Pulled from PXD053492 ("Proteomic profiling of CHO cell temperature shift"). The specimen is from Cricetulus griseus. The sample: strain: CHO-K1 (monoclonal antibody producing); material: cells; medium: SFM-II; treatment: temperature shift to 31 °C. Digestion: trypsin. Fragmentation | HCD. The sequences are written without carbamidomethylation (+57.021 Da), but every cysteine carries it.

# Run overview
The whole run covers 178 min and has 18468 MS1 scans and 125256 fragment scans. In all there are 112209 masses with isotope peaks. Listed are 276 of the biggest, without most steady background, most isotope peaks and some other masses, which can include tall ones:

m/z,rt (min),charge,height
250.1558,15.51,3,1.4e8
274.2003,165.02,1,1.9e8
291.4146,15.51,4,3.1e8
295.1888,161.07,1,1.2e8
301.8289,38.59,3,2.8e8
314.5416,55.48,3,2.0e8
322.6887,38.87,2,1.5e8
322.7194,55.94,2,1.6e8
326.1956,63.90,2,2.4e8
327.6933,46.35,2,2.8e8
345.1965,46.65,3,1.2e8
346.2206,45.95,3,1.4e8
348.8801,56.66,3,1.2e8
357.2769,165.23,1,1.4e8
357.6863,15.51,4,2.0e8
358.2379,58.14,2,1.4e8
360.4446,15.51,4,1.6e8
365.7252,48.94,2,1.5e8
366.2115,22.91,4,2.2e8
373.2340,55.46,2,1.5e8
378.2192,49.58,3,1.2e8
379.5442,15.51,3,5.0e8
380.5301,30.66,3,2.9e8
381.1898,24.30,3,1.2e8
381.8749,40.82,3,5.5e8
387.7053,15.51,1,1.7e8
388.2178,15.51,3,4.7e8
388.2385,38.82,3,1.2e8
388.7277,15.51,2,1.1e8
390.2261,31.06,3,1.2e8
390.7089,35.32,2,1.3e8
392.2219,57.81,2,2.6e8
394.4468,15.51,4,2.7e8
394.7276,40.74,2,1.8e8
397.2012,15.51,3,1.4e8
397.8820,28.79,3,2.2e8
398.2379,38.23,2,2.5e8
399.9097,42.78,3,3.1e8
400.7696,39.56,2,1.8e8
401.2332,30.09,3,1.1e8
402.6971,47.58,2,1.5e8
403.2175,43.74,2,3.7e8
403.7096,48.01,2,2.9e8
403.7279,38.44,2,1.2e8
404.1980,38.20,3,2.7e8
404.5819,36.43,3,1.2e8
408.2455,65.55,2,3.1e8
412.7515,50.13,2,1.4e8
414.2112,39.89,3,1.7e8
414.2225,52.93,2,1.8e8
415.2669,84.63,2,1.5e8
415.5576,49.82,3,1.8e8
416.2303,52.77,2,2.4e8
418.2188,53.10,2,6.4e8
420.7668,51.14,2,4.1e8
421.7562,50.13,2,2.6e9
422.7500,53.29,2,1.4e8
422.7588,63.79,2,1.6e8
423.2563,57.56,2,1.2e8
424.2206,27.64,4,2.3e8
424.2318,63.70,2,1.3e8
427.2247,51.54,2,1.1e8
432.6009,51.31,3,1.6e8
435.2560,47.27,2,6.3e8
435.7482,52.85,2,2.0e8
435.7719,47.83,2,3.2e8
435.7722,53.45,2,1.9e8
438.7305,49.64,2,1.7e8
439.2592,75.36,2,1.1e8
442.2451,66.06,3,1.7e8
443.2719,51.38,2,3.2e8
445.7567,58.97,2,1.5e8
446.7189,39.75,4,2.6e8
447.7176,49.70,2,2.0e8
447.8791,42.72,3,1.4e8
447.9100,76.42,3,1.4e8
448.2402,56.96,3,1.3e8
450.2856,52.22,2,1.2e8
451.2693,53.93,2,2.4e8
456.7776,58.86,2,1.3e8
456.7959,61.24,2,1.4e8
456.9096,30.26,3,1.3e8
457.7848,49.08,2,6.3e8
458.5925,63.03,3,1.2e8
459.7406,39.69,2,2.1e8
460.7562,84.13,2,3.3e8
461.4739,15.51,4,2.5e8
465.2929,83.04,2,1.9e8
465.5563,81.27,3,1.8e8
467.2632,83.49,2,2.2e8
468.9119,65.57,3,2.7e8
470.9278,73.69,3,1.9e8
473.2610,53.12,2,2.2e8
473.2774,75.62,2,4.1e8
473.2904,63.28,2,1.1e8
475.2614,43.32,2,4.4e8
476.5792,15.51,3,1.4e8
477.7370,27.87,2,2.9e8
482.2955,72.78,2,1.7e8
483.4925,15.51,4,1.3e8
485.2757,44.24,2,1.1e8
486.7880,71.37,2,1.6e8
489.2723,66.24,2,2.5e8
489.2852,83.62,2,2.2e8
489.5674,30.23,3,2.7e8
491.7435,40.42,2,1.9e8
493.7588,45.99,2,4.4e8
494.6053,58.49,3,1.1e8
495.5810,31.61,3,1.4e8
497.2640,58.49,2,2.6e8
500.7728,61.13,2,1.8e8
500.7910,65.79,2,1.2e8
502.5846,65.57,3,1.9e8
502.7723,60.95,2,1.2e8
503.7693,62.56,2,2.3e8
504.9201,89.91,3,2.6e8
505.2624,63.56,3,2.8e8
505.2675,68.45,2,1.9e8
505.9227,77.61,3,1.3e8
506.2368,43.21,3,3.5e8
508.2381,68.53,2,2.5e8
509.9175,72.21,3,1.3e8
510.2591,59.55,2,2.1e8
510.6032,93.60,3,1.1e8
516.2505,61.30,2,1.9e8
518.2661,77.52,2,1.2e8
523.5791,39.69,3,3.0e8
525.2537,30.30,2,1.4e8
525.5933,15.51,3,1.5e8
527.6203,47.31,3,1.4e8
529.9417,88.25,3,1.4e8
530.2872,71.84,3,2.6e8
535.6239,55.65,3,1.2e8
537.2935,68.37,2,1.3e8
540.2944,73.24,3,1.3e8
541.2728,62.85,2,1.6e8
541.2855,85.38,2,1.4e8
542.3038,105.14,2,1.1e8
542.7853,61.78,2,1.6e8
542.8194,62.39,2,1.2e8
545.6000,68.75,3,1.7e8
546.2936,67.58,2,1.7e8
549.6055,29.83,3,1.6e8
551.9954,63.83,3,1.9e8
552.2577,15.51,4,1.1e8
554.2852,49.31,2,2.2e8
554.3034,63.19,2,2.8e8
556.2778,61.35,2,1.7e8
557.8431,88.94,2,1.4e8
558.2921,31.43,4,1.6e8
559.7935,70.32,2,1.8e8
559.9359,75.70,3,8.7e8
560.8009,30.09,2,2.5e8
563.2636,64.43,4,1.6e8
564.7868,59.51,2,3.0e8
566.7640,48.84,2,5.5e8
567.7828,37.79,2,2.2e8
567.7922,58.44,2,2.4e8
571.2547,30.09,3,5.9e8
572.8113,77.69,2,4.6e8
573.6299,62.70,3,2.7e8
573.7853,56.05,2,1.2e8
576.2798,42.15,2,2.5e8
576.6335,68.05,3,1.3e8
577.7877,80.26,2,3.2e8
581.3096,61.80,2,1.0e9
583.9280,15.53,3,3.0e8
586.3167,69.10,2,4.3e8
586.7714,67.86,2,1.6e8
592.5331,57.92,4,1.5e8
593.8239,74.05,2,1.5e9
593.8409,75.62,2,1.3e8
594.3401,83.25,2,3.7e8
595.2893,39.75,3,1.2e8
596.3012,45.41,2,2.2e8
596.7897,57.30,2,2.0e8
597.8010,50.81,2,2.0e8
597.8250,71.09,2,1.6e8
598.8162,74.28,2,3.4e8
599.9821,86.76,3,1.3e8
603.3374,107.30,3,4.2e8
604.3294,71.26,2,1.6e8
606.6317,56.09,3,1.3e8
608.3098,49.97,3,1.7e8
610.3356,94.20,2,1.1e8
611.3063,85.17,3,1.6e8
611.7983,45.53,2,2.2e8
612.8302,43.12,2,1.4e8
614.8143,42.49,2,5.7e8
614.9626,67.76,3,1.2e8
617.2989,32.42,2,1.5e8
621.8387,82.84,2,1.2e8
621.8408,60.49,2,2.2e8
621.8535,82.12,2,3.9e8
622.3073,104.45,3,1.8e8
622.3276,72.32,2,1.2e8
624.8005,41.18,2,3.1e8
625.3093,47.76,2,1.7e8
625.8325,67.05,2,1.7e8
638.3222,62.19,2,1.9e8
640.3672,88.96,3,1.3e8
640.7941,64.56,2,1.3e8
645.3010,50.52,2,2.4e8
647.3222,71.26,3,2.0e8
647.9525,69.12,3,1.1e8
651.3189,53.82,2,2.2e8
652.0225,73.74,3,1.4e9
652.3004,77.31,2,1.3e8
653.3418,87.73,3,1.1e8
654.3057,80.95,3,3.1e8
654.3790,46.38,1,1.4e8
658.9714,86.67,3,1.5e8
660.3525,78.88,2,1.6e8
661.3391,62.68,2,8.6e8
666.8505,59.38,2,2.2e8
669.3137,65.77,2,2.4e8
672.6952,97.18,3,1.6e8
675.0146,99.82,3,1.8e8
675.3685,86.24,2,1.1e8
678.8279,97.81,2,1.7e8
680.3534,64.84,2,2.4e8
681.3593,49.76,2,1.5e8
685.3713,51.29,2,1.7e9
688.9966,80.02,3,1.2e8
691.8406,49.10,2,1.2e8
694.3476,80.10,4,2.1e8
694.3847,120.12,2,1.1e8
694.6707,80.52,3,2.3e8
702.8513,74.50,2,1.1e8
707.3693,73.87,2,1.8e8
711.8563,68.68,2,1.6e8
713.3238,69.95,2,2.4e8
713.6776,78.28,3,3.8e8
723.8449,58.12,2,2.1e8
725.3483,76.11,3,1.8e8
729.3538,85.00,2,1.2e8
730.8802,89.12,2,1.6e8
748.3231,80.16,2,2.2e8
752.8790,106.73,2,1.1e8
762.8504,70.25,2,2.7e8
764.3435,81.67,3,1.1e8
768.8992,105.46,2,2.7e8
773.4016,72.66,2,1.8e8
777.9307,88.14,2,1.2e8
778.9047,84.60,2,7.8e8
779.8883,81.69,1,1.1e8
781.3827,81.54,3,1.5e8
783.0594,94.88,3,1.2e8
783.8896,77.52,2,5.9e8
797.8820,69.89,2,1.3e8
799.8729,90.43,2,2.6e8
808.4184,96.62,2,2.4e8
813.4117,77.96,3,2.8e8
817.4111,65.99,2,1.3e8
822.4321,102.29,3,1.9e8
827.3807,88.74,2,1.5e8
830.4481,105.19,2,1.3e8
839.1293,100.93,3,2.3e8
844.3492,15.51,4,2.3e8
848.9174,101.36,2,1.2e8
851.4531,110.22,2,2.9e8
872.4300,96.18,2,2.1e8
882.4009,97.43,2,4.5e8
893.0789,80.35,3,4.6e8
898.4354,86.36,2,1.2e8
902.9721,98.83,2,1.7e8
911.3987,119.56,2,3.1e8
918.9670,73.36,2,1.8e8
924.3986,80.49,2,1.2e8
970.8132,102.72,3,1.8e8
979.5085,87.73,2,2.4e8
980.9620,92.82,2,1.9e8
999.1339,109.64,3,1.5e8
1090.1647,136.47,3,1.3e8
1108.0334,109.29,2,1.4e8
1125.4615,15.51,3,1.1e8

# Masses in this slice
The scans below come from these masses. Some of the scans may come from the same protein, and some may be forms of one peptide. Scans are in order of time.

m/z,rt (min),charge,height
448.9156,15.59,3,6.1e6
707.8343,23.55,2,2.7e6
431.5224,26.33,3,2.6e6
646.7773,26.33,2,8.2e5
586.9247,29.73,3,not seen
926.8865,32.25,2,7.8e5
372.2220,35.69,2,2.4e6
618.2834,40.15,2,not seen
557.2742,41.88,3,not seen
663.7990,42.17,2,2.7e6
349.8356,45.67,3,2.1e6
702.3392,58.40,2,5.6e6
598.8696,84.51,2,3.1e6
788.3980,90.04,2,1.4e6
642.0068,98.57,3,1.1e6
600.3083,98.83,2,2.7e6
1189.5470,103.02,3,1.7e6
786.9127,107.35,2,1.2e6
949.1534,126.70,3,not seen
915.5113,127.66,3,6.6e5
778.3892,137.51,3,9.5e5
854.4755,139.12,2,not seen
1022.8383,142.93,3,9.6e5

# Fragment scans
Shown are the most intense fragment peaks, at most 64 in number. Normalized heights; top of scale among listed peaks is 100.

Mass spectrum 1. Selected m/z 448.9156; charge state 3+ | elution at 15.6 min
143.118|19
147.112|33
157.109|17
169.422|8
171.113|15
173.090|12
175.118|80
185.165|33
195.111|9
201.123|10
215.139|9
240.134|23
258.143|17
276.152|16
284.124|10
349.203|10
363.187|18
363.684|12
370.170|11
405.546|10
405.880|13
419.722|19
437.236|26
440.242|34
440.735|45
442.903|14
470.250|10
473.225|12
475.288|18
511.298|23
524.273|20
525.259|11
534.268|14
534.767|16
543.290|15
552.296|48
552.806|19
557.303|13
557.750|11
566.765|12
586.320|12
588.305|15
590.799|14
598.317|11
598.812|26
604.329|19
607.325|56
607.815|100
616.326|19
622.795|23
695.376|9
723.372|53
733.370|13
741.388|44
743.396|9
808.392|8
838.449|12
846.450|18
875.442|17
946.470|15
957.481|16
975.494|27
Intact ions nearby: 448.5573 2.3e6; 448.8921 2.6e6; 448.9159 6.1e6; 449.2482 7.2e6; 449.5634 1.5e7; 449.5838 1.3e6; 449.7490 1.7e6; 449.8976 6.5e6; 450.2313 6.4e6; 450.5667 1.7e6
Call: IQKELEEAKEK (99%)
From: Nuclear cap-binding protein subunit 1 (Ncbp1, A0A8C2MCE4)
Labelled peaks: y10-NH3++ 607.815, y10-H2O++ 607.325, y9++ 552.296, y1 147.112, y8 975.494, y5 604.329, y10++ 616.326, y4 475.288, y7 846.450, y2-H2O 258.143, y8-H2O 957.481, y2 276.152, y9-H2O++ 543.290, parent-H2O+++ 442.903, b10-H2O++ 590.799, y6 733.370, y5-H2O 586.320

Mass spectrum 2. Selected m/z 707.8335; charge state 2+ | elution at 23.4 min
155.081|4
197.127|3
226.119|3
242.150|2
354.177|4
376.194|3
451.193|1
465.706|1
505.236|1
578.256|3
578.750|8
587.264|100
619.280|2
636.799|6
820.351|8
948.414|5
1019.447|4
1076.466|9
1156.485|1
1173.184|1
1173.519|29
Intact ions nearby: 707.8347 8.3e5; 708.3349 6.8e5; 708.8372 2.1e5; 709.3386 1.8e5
Call: AAVPGAQNSNENSR (99%)
From: Stomatin-like protein 2, mitochondrial (Stoml2, A0A9J7FG60)
Labelled peaks: y11++ 587.264, y11 1173.519, y10 1076.466, y11-NH3++ 578.750, y7 820.351, y12++ 636.799, y8 948.414, internal PGAQ 354.177, internal PG 155.081, y9 1019.447, internal VP 197.127, internal PGA 226.119, y11-H2O++ 578.256, y3 376.194, b3 242.150, y5 619.280, y11-NH3 1156.485, y8-H2O++ 465.706, y4 505.236

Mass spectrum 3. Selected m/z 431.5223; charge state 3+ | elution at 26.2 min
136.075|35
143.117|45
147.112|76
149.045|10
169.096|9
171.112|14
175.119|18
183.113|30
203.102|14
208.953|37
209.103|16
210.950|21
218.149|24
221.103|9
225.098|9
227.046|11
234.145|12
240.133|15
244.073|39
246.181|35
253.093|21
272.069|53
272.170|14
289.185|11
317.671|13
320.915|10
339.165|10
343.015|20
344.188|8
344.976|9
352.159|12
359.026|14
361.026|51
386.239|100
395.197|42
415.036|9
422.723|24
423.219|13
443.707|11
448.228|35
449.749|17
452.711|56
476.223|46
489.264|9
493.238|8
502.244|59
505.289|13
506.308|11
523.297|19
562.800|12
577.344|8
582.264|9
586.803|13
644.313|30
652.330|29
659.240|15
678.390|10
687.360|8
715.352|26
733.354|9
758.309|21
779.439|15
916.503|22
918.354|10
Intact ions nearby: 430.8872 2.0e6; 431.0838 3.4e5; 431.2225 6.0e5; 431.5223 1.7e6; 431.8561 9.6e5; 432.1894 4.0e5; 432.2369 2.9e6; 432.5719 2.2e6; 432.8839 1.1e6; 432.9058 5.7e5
Call: ECVDHYNEVK (99%)
From: NADH dehydrogenase [ubiquinone] 1 alpha subcomplex subunit 10, mitochondrial (I79_005285, G3H4S4)
Labelled peaks: y1 147.112, y8++ 502.244, y7++ 452.711, b2-H2O 272.069, y6++ 395.197, Y immonium 136.075, y2 246.181, y5 652.330, internal VDH 352.159, y7-H2O++ 443.707, b7 918.354, y4 489.264, y9++ 582.264, y8-H2O++ 493.238
Probable second peptide in the scan: AVAHHTTAAFIR (3+), giving b2 171.112, y1 175.119, y4 506.308, y5 577.344, y6 678.390, y7 779.439, y8 916.503

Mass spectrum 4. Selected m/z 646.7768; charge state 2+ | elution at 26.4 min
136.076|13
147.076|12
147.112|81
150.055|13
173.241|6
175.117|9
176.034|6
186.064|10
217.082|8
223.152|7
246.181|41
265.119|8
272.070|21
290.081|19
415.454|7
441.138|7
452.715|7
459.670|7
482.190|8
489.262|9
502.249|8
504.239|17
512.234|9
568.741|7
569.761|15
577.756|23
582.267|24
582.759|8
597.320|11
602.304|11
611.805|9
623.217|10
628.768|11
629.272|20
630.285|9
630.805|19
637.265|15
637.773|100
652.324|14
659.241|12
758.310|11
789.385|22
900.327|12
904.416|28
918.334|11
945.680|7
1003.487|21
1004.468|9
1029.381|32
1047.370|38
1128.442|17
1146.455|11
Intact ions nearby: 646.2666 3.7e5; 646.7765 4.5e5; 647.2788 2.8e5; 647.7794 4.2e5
Same neutral mass as scan 3, in a different charge state and at about the same time. Recurring here: that scan's b7, y1, y2, y4, y5, y7++, y8++ and y9++.
Call: ECVDHYNEVK (99%)
From: NADH dehydrogenase [ubiquinone] 1 alpha subcomplex subunit 10, mitochondrial (I79_005285, G3H4S4)
Labelled peaks: parent-H2O++ 637.773, y1 147.112, y2 246.181, b8 1047.370, b8-H2O 1029.381, y7 904.416, y9++ 582.267, y6 789.385, b2-H2O 272.070, y8 1003.487, b2 290.081, b9-H2O 1128.442, y5 652.324, Y immonium 136.076, b7-H2O 900.327, b9 1146.455, b7 918.334, b5-H2O 623.217, y4 489.262, y8++ 502.249, b7++ 459.670, y7++ 452.715

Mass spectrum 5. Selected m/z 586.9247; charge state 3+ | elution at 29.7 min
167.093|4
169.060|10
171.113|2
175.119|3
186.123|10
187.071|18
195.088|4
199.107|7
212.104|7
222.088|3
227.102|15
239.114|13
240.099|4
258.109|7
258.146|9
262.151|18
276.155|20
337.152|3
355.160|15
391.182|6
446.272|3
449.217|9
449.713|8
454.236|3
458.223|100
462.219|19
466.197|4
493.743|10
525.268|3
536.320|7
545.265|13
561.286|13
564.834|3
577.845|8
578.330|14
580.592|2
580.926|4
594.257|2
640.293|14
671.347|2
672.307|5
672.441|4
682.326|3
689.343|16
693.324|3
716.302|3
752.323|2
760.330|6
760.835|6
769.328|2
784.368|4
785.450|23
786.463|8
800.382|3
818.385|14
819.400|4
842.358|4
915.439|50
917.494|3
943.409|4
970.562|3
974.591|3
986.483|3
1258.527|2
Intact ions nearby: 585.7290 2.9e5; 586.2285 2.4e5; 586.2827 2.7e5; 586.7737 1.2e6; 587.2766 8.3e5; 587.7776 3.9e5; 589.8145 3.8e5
Call: THSFENVTCHPADSR isolated at M+1 (90%)
From: DENN domain-containing protein 4C isoform X3 (Dennd4c, A0A9J7FFS4)
Labelled peaks: y2 262.151, b2 239.114, y5 545.265, y13++ isotope 760.835, y13++ 760.330, y8 943.409, y7 842.358, parent-H2O+++ isotope 580.926, y1 175.119, y6 682.326, b6 716.302, parent-H2O+++ 580.592

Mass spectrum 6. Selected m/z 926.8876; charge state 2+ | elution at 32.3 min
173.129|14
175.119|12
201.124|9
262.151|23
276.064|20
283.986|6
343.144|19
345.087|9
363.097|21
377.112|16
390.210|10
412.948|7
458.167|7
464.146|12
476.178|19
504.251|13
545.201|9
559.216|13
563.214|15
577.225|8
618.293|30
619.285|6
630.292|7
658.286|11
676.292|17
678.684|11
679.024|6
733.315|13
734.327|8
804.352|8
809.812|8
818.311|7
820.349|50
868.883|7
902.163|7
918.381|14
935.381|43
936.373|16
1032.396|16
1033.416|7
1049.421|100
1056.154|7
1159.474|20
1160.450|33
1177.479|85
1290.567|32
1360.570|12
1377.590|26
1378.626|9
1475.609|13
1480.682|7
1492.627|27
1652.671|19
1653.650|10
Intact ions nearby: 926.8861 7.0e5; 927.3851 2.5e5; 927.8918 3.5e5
Call: VTCDSLQNDSDNNQSR (99%)
From: DENN domain-containing protein 4C isoform X3 (Dennd4c, A0A9J7FFS4)
Labelled peaks: y9 1049.421, y10 1177.479, y7 820.349, y8 935.381, y10-NH3 1160.450, y11 1290.567, y5 618.293, y13 1492.627, y12 1377.590, y2 262.151, internal CDS 363.097, internal CD 276.064, y10-H2O 1159.474, y14 1652.671, b4 476.178, b3-H2O 343.144, b6 676.292, y9-NH3 1032.396, internal TCD 377.112, b5 563.214, b8 918.381, a2 173.129, y6 733.315, y13-NH3 1475.609, y4 504.251, internal TCDS 464.146, y1 175.119, y12-NH3 1360.570, b6-H2O 658.286, y3 390.210, b5-H2O 545.201, b2 201.124, internal CDS-H2O 345.087, b7 804.352, b4-H2O 458.167, y14-NH3++ 818.311, b9 1033.416

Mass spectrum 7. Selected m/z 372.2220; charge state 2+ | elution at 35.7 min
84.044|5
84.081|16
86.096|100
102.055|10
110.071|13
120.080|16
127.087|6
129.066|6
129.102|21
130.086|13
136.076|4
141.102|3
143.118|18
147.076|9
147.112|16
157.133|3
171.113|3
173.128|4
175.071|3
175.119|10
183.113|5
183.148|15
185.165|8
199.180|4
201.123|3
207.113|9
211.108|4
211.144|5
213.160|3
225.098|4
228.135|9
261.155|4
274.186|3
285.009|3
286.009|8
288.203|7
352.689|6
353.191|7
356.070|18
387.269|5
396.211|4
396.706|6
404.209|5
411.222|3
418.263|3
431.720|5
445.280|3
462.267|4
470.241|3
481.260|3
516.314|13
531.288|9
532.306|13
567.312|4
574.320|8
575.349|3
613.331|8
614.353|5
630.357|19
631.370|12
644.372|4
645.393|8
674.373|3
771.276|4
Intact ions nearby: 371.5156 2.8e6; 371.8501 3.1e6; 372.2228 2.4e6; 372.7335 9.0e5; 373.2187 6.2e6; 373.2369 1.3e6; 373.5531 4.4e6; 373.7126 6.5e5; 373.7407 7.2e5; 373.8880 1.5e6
Call: LGGDLLR (45%); alternatively GVAEVLR (15%)
More than one sequence is compatible with the scan.
From: Integrin beta (Itgb2, G3H8Z5), if the peptide is right
Labelled peaks (best match): L/I immonium 86.096, y6 630.357, a2 143.118, y4 516.314, y1 175.119, b3 228.135, y6-NH3 613.331, y2 288.203, b2 171.113

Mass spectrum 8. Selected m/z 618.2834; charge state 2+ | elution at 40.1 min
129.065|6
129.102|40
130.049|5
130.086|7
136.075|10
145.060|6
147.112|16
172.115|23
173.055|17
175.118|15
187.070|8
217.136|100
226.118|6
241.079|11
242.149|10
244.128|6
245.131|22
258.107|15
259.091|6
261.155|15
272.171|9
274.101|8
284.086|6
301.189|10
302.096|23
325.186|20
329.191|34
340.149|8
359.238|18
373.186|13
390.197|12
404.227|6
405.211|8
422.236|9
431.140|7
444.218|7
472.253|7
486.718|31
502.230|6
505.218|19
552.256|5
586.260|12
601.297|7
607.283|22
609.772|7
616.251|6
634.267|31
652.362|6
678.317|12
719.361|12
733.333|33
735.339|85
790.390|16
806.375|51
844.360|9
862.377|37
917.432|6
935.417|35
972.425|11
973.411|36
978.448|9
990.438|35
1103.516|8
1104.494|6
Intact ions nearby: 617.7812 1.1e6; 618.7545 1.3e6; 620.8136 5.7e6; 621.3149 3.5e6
Call: MLQEVEDENK isolated at M+1 (90%)
Labelled peaks: a2 217.136, y1-H2O 129.102, y7 862.377, y8-NH3 973.411, y8 990.438, y6 733.333, y8-H2O++ 486.718, y5 634.267, b2 245.131, y4 505.218, y1 147.112, internal QE 258.107, y2 261.155, b3 373.186, y3 390.197, y8-H2O 972.425, internal LQ 242.149, y7-H2O 844.360, y9 1103.516, b5 601.297, y1-NH3 130.086, b4 502.230, y5-H2O 616.251, y2-NH3 244.128, y9++ 552.256

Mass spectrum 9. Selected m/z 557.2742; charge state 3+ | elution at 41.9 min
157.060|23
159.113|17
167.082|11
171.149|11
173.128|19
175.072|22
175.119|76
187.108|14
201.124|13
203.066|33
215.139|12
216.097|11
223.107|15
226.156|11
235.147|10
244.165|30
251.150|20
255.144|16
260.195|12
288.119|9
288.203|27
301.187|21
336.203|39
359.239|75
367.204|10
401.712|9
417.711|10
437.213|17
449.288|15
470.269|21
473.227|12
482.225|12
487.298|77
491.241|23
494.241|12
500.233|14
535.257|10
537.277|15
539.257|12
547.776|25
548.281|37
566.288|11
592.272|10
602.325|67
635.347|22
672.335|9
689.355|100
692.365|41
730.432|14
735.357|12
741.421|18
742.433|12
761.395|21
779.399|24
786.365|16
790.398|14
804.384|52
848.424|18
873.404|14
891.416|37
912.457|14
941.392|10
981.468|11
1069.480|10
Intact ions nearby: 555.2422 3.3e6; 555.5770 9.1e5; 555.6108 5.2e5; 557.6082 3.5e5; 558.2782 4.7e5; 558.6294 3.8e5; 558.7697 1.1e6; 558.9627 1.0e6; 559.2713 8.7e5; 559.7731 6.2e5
Call: VVHLGEGSSDSDQAIR (99%)
From: Protein FAM234A (Fam234a, G3HBS0)
Labelled peaks: y6 689.355, y4 487.298, y1 175.119, y3 359.239, y5 602.325, y7 804.384, b7 692.365, b3 336.203, y8 891.416, internal SD 203.066, y2 288.203, b8 779.399, b10++ 491.241, internal SS-H2O 157.060, internal SS 175.072, b6 635.347, b8-H2O 761.395, y4-NH3 470.269, internal HL 251.150, b9-H2O 848.424, internal HLGE 437.213, y7-H2O 786.365, b4 449.288, y8-H2O 873.404, b10-H2O++ 482.225, a2 171.149, b10 981.468, b12++ 592.272, y6-NH3 672.335

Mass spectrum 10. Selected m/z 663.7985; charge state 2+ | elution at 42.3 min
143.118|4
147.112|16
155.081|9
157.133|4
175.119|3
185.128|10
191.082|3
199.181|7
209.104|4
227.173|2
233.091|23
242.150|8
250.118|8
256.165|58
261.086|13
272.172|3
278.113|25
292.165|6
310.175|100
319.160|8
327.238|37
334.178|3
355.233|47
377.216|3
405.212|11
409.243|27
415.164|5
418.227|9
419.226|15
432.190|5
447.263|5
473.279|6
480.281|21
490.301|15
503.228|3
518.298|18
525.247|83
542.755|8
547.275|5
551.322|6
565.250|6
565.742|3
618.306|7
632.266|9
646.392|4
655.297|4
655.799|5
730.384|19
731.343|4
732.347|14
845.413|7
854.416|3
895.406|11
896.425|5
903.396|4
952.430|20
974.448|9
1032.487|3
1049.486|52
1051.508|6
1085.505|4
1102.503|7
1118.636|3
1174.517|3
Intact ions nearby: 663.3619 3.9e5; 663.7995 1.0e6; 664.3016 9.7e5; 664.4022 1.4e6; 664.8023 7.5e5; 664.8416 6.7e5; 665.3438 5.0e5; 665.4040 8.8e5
Call: YNPGYNAEVGDK (99%)
From: NADH dehydrogenase [ubiquinone] 1 alpha subcomplex subunit 10, mitochondrial (I79_005285, G3H4S4)
Labelled peaks: y10++ 525.247, y10 1049.486, b2 278.113, y9 952.430, y1 147.112, y7 732.347, b2-NH3 261.086, y8 895.406, y4 418.227, internal PGYNAE 632.266, y3 319.160, a2 250.118, y6 618.306, parent-NH3++ isotope 655.799, b4 432.190, b4-NH3 415.164, y5 547.275, parent-NH3++ 655.297

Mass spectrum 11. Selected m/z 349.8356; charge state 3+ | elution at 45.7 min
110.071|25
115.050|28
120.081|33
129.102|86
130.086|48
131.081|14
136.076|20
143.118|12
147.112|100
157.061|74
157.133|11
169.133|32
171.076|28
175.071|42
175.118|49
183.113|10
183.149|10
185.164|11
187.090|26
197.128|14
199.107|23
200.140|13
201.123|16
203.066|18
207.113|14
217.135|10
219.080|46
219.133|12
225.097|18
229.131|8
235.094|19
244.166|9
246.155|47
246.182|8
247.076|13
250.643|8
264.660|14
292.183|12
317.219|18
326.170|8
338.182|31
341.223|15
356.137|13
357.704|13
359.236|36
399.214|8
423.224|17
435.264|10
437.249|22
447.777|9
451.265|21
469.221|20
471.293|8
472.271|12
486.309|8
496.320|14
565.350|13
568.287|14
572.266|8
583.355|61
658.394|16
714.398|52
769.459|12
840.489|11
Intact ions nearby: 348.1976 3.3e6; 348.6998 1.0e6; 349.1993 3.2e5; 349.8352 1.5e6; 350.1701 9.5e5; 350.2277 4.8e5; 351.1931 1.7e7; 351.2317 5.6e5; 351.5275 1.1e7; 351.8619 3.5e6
Call: SDMMSHLVK (99%)
From: DNA replication licensing factor MCM5 (Mcm5, A0A9J7FTT2)
Labelled peaks: y1 147.112, y1-H2O 129.102, y5 583.355, y6 714.398, y1-NH3 130.086, a2 175.071, internal SHL 338.182, H immonium 110.071, internal SHLV 437.249, internal MSHL 469.221, b2 203.066, y7++ 423.224, y4 496.320, y6++ 357.704, y5-H2O 565.350, internal MSH 356.137, y5++ 292.183, y2 246.182

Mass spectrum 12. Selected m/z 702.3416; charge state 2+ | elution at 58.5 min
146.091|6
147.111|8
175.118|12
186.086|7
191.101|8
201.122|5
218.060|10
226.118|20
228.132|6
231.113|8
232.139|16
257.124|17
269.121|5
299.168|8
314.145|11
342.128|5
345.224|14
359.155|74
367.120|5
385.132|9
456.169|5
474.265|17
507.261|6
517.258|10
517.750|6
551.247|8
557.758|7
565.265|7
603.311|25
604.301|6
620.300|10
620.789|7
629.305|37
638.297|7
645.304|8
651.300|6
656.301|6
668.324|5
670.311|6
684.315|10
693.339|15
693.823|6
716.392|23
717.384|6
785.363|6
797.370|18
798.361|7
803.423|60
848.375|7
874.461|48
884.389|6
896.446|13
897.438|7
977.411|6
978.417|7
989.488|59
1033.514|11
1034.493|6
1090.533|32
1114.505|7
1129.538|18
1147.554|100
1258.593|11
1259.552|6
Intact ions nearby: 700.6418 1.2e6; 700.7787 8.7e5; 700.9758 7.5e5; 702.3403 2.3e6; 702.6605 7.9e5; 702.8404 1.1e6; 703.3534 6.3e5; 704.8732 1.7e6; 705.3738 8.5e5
Call: GAQGTDASLEELGR (99%)
From: Stomatin-like protein 2, mitochondrial (Stoml2, A0A9J7FG60)
Labelled peaks: y11 1147.554, y7 803.423, y9 989.488, y8 874.461, y12-H2O++ 629.305, y10 1090.533, y5 603.311, y6 716.392, y11-H2O 1129.538, b3 257.124, y4 474.265, y2 232.139, parent-H2O++ 693.339, y3 345.224, y1 175.118, y12-NH3 1258.593, b4 314.145, internal QG 186.086, parent-NH3++ 693.823, internal SL 201.122

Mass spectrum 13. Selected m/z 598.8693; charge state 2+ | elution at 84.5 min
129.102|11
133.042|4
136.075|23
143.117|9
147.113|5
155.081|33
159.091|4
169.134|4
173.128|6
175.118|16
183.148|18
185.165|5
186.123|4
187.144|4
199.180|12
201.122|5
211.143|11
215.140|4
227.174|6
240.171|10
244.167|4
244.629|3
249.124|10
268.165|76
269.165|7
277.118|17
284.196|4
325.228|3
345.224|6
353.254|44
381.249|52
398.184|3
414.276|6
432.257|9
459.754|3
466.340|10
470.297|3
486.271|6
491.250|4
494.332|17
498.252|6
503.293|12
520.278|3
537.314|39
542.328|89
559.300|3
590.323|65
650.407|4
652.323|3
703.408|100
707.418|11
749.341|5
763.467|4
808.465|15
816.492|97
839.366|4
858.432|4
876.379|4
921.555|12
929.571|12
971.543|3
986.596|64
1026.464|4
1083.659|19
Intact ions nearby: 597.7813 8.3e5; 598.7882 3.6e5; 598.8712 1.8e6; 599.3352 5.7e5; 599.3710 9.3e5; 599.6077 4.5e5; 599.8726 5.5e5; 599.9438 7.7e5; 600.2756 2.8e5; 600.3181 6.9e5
Call: IPGIIISASAVR (99%)
From: DNA replication licensing factor MCM5 (Mcm5, A0A9J7FTT2)
Labelled peaks: y7 703.408, y8 816.492, y11++ 542.328, b3 268.165, y6 590.323, y10 986.596, b4 381.249, a4 353.254, internal PG 155.081, y11 1083.659, a2 183.148, b5 494.332, y1 175.118, internal II-CO 199.180, y5 503.293, y9 929.571, b2 211.143, a3 240.171, a5 466.340, y4 432.257, internal IS-CO 173.128, y3 345.224, internal II 227.174, internal IS 201.122, internal GII 284.196

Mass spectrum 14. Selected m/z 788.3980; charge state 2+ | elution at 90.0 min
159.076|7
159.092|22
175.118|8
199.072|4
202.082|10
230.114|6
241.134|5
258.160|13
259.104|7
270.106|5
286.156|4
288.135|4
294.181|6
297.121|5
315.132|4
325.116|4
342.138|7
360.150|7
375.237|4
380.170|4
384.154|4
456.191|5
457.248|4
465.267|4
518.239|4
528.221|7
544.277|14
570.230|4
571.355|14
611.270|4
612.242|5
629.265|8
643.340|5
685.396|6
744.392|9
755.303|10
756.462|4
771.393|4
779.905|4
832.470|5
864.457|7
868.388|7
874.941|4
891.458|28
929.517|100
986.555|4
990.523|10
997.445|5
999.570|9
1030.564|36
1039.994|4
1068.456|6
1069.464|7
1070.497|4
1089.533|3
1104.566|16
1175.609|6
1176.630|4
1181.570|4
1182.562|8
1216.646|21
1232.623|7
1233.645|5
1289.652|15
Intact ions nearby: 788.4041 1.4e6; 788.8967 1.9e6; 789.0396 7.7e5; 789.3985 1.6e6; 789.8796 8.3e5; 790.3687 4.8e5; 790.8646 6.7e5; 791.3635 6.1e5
Call: SNGTWTPFNPVTVR (99%)
From: Programmed cell death protein 6 (Pdcd6, A0A8C2LMF5)
Labelled peaks: y8 929.517, y9 1030.564, W immonium 159.092, y10 1216.646, y5 571.355, b2 202.082, y1 175.118, b6-H2O 629.265, b4 360.150, b3 259.104, b4-H2O 342.138, b5-H2O 528.221, internal GT 159.076, y6 685.396, y7 832.470, y3 375.237, y8++ 465.267, internal TW 288.135

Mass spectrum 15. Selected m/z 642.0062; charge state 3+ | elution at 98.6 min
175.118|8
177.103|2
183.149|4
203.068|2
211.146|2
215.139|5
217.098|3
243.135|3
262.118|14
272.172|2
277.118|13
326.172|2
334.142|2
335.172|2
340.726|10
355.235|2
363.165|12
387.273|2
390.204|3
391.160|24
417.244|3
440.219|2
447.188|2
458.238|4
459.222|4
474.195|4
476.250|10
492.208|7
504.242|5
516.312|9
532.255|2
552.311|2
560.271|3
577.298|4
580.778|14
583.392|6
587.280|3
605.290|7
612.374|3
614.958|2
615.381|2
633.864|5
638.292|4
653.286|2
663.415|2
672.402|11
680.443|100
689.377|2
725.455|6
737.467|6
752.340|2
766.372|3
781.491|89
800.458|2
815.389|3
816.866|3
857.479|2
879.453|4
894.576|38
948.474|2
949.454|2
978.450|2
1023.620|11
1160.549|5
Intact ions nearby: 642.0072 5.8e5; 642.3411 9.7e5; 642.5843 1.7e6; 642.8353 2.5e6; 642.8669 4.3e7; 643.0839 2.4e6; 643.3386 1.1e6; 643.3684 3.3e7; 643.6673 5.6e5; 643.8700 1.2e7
Call: SDALEHLLSTGQGVVLER (90%)
From: NADH dehydrogenase [ubiquinone] 1 alpha subcomplex subunit 10, mitochondrial (I79_005285, G3H4S4)
Labelled peaks: y6 672.402, y4 516.312, y1 175.118, b8 879.453, b7 766.372, y3 417.244, y7 800.458, y8 857.479, b2 203.068, y5 615.381, b6 653.286, b9-H2O 948.474

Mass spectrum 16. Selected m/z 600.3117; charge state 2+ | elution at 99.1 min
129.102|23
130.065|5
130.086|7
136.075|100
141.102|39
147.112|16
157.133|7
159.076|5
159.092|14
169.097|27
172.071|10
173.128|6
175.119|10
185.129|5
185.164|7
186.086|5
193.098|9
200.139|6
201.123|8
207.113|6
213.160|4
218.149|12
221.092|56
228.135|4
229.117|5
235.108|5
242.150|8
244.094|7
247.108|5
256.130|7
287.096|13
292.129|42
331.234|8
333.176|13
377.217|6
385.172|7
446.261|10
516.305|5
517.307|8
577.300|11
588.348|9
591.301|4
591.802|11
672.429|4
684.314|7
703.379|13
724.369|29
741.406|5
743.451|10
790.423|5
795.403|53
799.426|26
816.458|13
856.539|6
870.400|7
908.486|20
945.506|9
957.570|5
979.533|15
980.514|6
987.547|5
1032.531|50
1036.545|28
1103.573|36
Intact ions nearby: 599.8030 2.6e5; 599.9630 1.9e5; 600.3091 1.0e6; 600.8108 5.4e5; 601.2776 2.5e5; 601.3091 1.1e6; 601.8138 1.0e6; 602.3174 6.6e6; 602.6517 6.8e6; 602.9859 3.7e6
Call: YGALAFMLGEK (90%)
From: NADH dehydrogenase [ubiquinone] 1 alpha subcomplex subunit 10, mitochondrial (I79_005285, G3H4S4)
Labelled peaks: Y immonium 136.075, b2 221.092, y7 795.403, b3 292.129, y6 724.369, y10 1036.545, y1-H2O 129.102, y8 908.486, y1 147.112, y9 979.533, y3 333.176, parent-NH3++ 591.802, y5 577.300, y4 446.261, a2 193.098, internal GAL 242.150, y1-NH3 130.086, internal AL-CO 157.133, internal AL 185.129, parent-H2O++ 591.301

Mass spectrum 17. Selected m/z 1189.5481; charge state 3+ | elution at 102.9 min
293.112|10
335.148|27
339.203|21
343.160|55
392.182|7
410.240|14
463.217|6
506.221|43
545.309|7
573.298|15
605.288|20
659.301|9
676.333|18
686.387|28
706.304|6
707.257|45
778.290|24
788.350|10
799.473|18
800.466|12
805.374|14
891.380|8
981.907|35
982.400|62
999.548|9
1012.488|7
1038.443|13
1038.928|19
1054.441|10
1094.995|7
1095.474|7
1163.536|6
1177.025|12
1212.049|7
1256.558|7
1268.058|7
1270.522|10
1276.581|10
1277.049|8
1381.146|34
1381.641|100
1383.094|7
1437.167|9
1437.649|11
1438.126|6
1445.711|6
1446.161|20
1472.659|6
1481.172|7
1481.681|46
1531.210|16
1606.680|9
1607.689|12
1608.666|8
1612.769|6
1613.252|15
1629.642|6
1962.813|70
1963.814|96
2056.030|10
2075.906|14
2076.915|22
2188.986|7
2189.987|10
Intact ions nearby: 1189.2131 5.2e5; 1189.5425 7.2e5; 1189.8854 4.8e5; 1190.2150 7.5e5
Call: NVEYVAEPIQ[Deamidated]AYIIPSGDAHQSEYIAPCDCR (95%)
From: Xaa-Pro aminopeptidase 1 (Xpnpep1, A0A8C2MYB7)
Labelled peaks: y24++ 1381.641, y17 isotope 1963.814, y17 1962.813, y17++ isotope 982.400, b3 343.160, y26++ 1481.681, y5 707.257, b4 506.221, y17++ 981.907, y2 335.148, y6 778.290, y18 isotope 2076.915, y25++ 1446.161, b5 605.288, b6 676.333, y27++ 1531.210, y18 2075.906, b7 805.374, y18++ 1038.443, y13 isotope 1607.689, y25-NH3++ 1437.649, y19 isotope 2189.987, y22++ 1276.581, internal EY 293.112, b7-NH3 788.350, y10 1270.522, y8 1054.441, y13 1606.680, y25-H2O++ 1437.167, b6-NH3 659.301, y7 891.380, internal VEY 392.182, y22-NH3++ 1268.058, y19++ 1094.995, y19 2188.986, y21++ 1212.049, y26-H2O++ 1472.659, internal EYVA 463.217, y28++ 1612.769

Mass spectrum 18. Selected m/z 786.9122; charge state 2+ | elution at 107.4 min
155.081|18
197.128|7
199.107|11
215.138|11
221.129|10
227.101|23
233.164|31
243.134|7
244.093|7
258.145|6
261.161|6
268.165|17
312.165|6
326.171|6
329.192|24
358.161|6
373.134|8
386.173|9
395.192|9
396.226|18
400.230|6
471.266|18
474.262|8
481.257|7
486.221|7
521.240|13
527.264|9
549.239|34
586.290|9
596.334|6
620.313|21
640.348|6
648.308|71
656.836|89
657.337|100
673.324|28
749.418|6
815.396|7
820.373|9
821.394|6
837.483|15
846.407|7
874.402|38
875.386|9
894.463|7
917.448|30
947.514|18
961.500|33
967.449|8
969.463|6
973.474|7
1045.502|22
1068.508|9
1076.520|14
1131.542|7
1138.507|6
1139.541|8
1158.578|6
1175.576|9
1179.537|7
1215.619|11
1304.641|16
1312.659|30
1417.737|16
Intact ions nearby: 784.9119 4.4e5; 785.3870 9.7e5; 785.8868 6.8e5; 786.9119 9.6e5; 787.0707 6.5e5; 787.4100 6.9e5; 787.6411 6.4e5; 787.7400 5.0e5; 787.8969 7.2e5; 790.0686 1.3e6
Call: FIPGLQMLSDAAPGR (99%)
From: rRNA adenine N(6)-methyltransferase (A0A8C2MYZ0)
Labelled peaks: y13++ isotope 657.337, y13++ 656.836, a2 233.164, y13 1312.659, y9 917.448, y7 673.324, y3 329.192, y10 1045.502, y5 471.266, internal PGLQ 396.226, internal IPG 268.165, y12 1215.619, internal PGLQM 527.264, y6 586.290, internal PGLQML 640.348, y4 400.230, y11 1158.578, b2 261.161, y3-NH3 312.165
Probable second peptide in the scan: RDNYVPEVSALDQEIIEVDPDTKEMLK (4+), giving b4 549.239, b5 648.308, y6 749.418, b7 874.402, y8 961.500, b8 973.474, y9 1076.520, b10 1131.542, y11 1304.641

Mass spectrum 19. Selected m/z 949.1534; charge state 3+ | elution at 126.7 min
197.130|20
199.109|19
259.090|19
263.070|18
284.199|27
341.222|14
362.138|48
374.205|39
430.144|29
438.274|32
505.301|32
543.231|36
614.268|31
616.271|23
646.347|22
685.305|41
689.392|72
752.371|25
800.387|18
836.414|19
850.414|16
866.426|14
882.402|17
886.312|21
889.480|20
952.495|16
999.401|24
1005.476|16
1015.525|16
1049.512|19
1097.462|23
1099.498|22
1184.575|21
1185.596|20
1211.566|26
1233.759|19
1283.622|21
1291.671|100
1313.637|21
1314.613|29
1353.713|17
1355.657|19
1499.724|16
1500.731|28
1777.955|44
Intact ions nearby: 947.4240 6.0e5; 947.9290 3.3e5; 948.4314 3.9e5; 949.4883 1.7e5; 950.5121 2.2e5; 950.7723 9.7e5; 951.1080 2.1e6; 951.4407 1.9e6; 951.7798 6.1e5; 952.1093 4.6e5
Call: M[Oxidation]DVLNYTTIPIYLPEITVGPHQGTR isolated at M+1 (80%); alternatively M[Oxidation]DVLN[Deamidated]YTTIPIYLPEITVGPHQGTR (10%)
The 1 Da shift has two readings: isotope or deamidation.
From: NADH dehydrogenase [ubiquinone] 1 alpha subcomplex subunit 10, mitochondrial (I79_005285, G3H4S4)
Labelled peaks (best match): y12 1291.671, b3 362.138, y16 1777.955, internal PIY 374.205, y7 752.371, y12++ 646.347, y16++ 889.480, b2 263.070, y9 952.495

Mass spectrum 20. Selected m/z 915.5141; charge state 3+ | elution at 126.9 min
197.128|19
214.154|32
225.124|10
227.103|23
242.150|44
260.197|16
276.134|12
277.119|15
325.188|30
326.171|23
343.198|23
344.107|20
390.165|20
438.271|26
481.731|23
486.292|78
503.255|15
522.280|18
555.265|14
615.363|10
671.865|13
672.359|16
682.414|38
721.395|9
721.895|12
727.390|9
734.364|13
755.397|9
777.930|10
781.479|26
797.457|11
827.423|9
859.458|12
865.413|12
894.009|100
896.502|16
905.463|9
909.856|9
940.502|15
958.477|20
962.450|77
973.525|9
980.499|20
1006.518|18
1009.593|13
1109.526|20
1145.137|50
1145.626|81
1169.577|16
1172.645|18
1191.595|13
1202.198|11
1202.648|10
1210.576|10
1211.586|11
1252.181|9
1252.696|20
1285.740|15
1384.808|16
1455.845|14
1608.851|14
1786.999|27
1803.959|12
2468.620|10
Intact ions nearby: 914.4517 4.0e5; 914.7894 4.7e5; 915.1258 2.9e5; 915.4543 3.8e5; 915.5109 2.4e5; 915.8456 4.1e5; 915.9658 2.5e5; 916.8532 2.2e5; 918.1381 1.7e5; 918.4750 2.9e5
Call: QLTLPEYLPPHAVIYIDVPVPEIK (99%)
From: NADH dehydrogenase [ubiquinone] 1 alpha subcomplex subunit 10, mitochondrial (I79_005285, G3H4S4)
Labelled peaks: y16++ 894.009, y4 486.292, y20++ 1145.137, b2 242.150, y6 682.414, a2 214.154, b3-H2O 325.188, y16 1786.999, y7 781.479, b4-H2O 438.271, internal PE 227.103, b3 343.198, b3-NH3 326.171, internal PEY 390.165, internal VP 197.128, b12-NH3++ 672.359, y2 260.197, y8 896.502, y12 1384.808, y11 1285.740, y13 1455.845, y9 1009.593, b12-H2O++ 671.865, b13-H2O++ isotope 721.895, b14-H2O++ 777.930, b2-NH3 225.124, internal PPHAVI 615.363, b13-H2O++ 721.395, b17-H2O++ 973.525, b7-H2O 827.423

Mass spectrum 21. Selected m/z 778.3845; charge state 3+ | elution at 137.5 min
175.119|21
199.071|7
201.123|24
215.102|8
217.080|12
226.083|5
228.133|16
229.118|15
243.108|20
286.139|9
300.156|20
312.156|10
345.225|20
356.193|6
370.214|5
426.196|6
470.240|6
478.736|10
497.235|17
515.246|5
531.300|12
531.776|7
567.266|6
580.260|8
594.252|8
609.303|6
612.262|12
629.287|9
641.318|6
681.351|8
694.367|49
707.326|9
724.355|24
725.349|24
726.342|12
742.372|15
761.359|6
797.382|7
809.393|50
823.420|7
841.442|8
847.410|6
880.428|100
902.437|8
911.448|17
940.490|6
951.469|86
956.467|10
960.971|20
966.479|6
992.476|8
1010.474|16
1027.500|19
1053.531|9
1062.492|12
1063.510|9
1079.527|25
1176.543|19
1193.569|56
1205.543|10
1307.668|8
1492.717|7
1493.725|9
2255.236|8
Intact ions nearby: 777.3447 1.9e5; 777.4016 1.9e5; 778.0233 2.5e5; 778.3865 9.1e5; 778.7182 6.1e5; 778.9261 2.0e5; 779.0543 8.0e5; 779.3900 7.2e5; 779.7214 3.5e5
Call: ESLNANIVDAINQAADYWGIR (99%)
From: Stomatin-like protein 2, mitochondrial (Stoml2, A0A9J7FG60)
Labelled peaks: y7 880.428, y8 951.469, y10 1193.569, y6 809.393, y5 694.367, y9 1079.527, b7-NH3 725.349, internal SL 201.123, b7-H2O 724.355, y1 175.119, internal DAI 300.156, internal NQ 243.108, y3 345.225, y10-NH3 1176.543, b10 1027.500, b5-H2O 497.235, b10-NH3 1010.474, internal LN 228.133, b7 742.372, y4 531.300, y9-NH3 1062.492, b2 217.080, b6-NH3 612.262, b3-H2O 312.156, b9 956.467, internal VDA 286.139, b6 629.287, y13 isotope 1493.725, b8 841.442, internal VD 215.102, b2-H2O 199.071, y13 1492.717, b4-H2O 426.196, internal INQ 356.193, b5 515.246

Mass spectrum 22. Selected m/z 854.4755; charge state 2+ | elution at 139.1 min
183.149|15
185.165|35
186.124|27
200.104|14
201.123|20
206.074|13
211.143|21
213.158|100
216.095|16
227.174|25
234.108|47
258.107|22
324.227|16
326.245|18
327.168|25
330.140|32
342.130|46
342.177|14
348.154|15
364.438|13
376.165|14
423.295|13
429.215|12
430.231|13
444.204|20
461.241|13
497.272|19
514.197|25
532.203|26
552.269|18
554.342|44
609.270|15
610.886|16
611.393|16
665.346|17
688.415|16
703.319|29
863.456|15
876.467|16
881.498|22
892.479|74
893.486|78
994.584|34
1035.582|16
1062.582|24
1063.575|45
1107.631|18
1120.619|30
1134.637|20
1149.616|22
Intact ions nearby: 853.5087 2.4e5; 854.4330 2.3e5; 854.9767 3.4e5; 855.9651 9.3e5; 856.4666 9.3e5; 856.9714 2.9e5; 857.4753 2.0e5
Call: no peptide assigned

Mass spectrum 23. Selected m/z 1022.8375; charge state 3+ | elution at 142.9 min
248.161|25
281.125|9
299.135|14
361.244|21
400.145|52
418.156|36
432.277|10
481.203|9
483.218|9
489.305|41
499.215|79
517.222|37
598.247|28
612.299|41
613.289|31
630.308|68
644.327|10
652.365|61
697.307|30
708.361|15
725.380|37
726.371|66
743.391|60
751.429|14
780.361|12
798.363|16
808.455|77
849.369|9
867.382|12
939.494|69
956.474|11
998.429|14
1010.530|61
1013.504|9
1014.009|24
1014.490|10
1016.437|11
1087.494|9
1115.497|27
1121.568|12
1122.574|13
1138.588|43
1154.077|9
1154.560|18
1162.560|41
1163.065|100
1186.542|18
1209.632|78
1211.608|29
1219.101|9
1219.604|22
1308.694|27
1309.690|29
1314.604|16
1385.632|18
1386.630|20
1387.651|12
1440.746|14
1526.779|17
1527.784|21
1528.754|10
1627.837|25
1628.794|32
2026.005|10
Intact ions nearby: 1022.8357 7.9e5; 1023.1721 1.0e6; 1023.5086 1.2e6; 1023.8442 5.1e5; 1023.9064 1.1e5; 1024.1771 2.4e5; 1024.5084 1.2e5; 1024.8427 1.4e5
Call: DSNTVLLPSNPSDVTSMVAQAMGVYGALTK (99%)
From: Stomatin-like protein 2, mitochondrial (Stoml2, A0A9J7FG60)
Labelled peaks: y23++ isotope 1163.065, b5-H2O 499.215, y12 1209.632, y8 808.455, y9 939.494, b6 630.308, b7-NH3 726.371, y6 652.365, y10 1010.530, b7 743.391, b4-H2O 400.145, b11 1138.588, y23++ 1162.560, b6-H2O 612.299, y5 489.305, b5 517.222, b7-H2O 725.380, b4 418.156, b6-NH3 613.289, y13 isotope 1309.690, internal PSNPSD 598.247, y13 1308.694, y2 248.161, y16 1627.837, y24++ isotope 1219.604, y15 isotope 1527.784, y3 361.244, y15 1526.779, internal PSN 299.135, y7 751.429, b11-NH3 isotope 1122.574, b11-NH3 1121.568, y19-NH3++ 956.474, y4 432.277, y20 2026.005, internal PSNPS 483.218, y20++ 1013.504, internal PSN-H2O 281.125, y24++ 1219.101

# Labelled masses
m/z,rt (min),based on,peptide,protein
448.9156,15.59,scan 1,IQKELEEAKEK,Ncbp1
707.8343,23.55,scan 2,AAVPGAQNSNENSR,Stoml2
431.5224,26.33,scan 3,ECVDHYNEVK,"NADH dehydrogenase [ubiquinone] 1 alpha subcomplex subunit 10, mitochondrial (G3H4S4)"
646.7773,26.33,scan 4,ECVDHYNEVK,"NADH dehydrogenase [ubiquinone] 1 alpha subcomplex subunit 10, mitochondrial (G3H4S4)"
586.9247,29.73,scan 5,THSFENVTCHPADSR isolated at M+1,Dennd4c
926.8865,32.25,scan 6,VTCDSLQNDSDNNQSR,Dennd4c
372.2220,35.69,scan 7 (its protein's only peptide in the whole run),LGGDLLR (only a guess),"Itgb2, if the peptide is right (rests on one peptide)"
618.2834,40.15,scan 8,MLQEVEDENK isolated at M+1,-
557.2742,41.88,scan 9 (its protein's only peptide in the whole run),VVHLGEGSSDSDQAIR,Fam234a (rests on one peptide)
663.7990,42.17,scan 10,YNPGYNAEVGDK,"NADH dehydrogenase [ubiquinone] 1 alpha subcomplex subunit 10, mitochondrial (G3H4S4)"
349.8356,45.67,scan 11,SDMMSHLVK,Mcm5
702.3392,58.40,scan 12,GAQGTDASLEELGR,Stoml2
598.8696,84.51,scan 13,IPGIIISASAVR,Mcm5
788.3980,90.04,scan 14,SNGTWTPFNPVTVR,Pdcd6
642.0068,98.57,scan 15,SDALEHLLSTGQGVVLER,"NADH dehydrogenase [ubiquinone] 1 alpha subcomplex subunit 10, mitochondrial (G3H4S4)"
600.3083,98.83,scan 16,YGALAFMLGEK,"NADH dehydrogenase [ubiquinone] 1 alpha subcomplex subunit 10, mitochondrial (G3H4S4)"
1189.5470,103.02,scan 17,NVEYVAEPIQ[Deamidated]AYIIPSGDAHQSEYIAPCDCR,Xpnpep1
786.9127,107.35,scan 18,FIPGLQMLSDAAPGR,rRNA adenine N(6)-methyltransferase (A0A8C2MYZ0)
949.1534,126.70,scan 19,M[Oxidation]DVLNYTTIPIYLPEITVGPHQGTR isolated at M+1 (uncertain),"NADH dehydrogenase [ubiquinone] 1 alpha subcomplex subunit 10, mitochondrial (G3H4S4)"
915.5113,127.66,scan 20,QLTLPEYLPPHAVIYIDVPVPEIK,"NADH dehydrogenase [ubiquinone] 1 alpha subcomplex subunit 10, mitochondrial (G3H4S4)"
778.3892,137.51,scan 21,ESLNANIVDAINQAADYWGIR,Stoml2
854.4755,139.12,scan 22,unknown,-
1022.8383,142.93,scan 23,DSNTVLLPSNPSDVTSMVAQAMGVYGALTK,Stoml2

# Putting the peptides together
- Scans 2, 12, 21 and 23: 4 peptides of Stomatin-like protein 2, mitochondrial (Stoml2, A0A9J7FG60). These scans cover residues 151-171 and 292-349 of its 353 residues.
- Scans 3, 4, 10, 15, 16, 19 and 20: 6 peptides of NADH dehydrogenase [ubiquinone] 1 alpha subcomplex subunit 10, mitochondrial (I79_005285, G3H4S4). These scans cover residues 3-13, 109-126, 147-180, 267-291 and 304-315 of its 320 residues.
- Scans 5 and 6: 2 peptides of DENN domain-containing protein 4C isoform X3 (Dennd4c, A0A9J7FFS4). These scans cover residues 1145-1159 and 1202-1217 of its 1960 residues.
- Scans 11 and 13: 2 peptides of DNA replication licensing factor MCM5 (Mcm5, A0A9J7FTT2). These scans cover residues 177-197 of its 769 residues.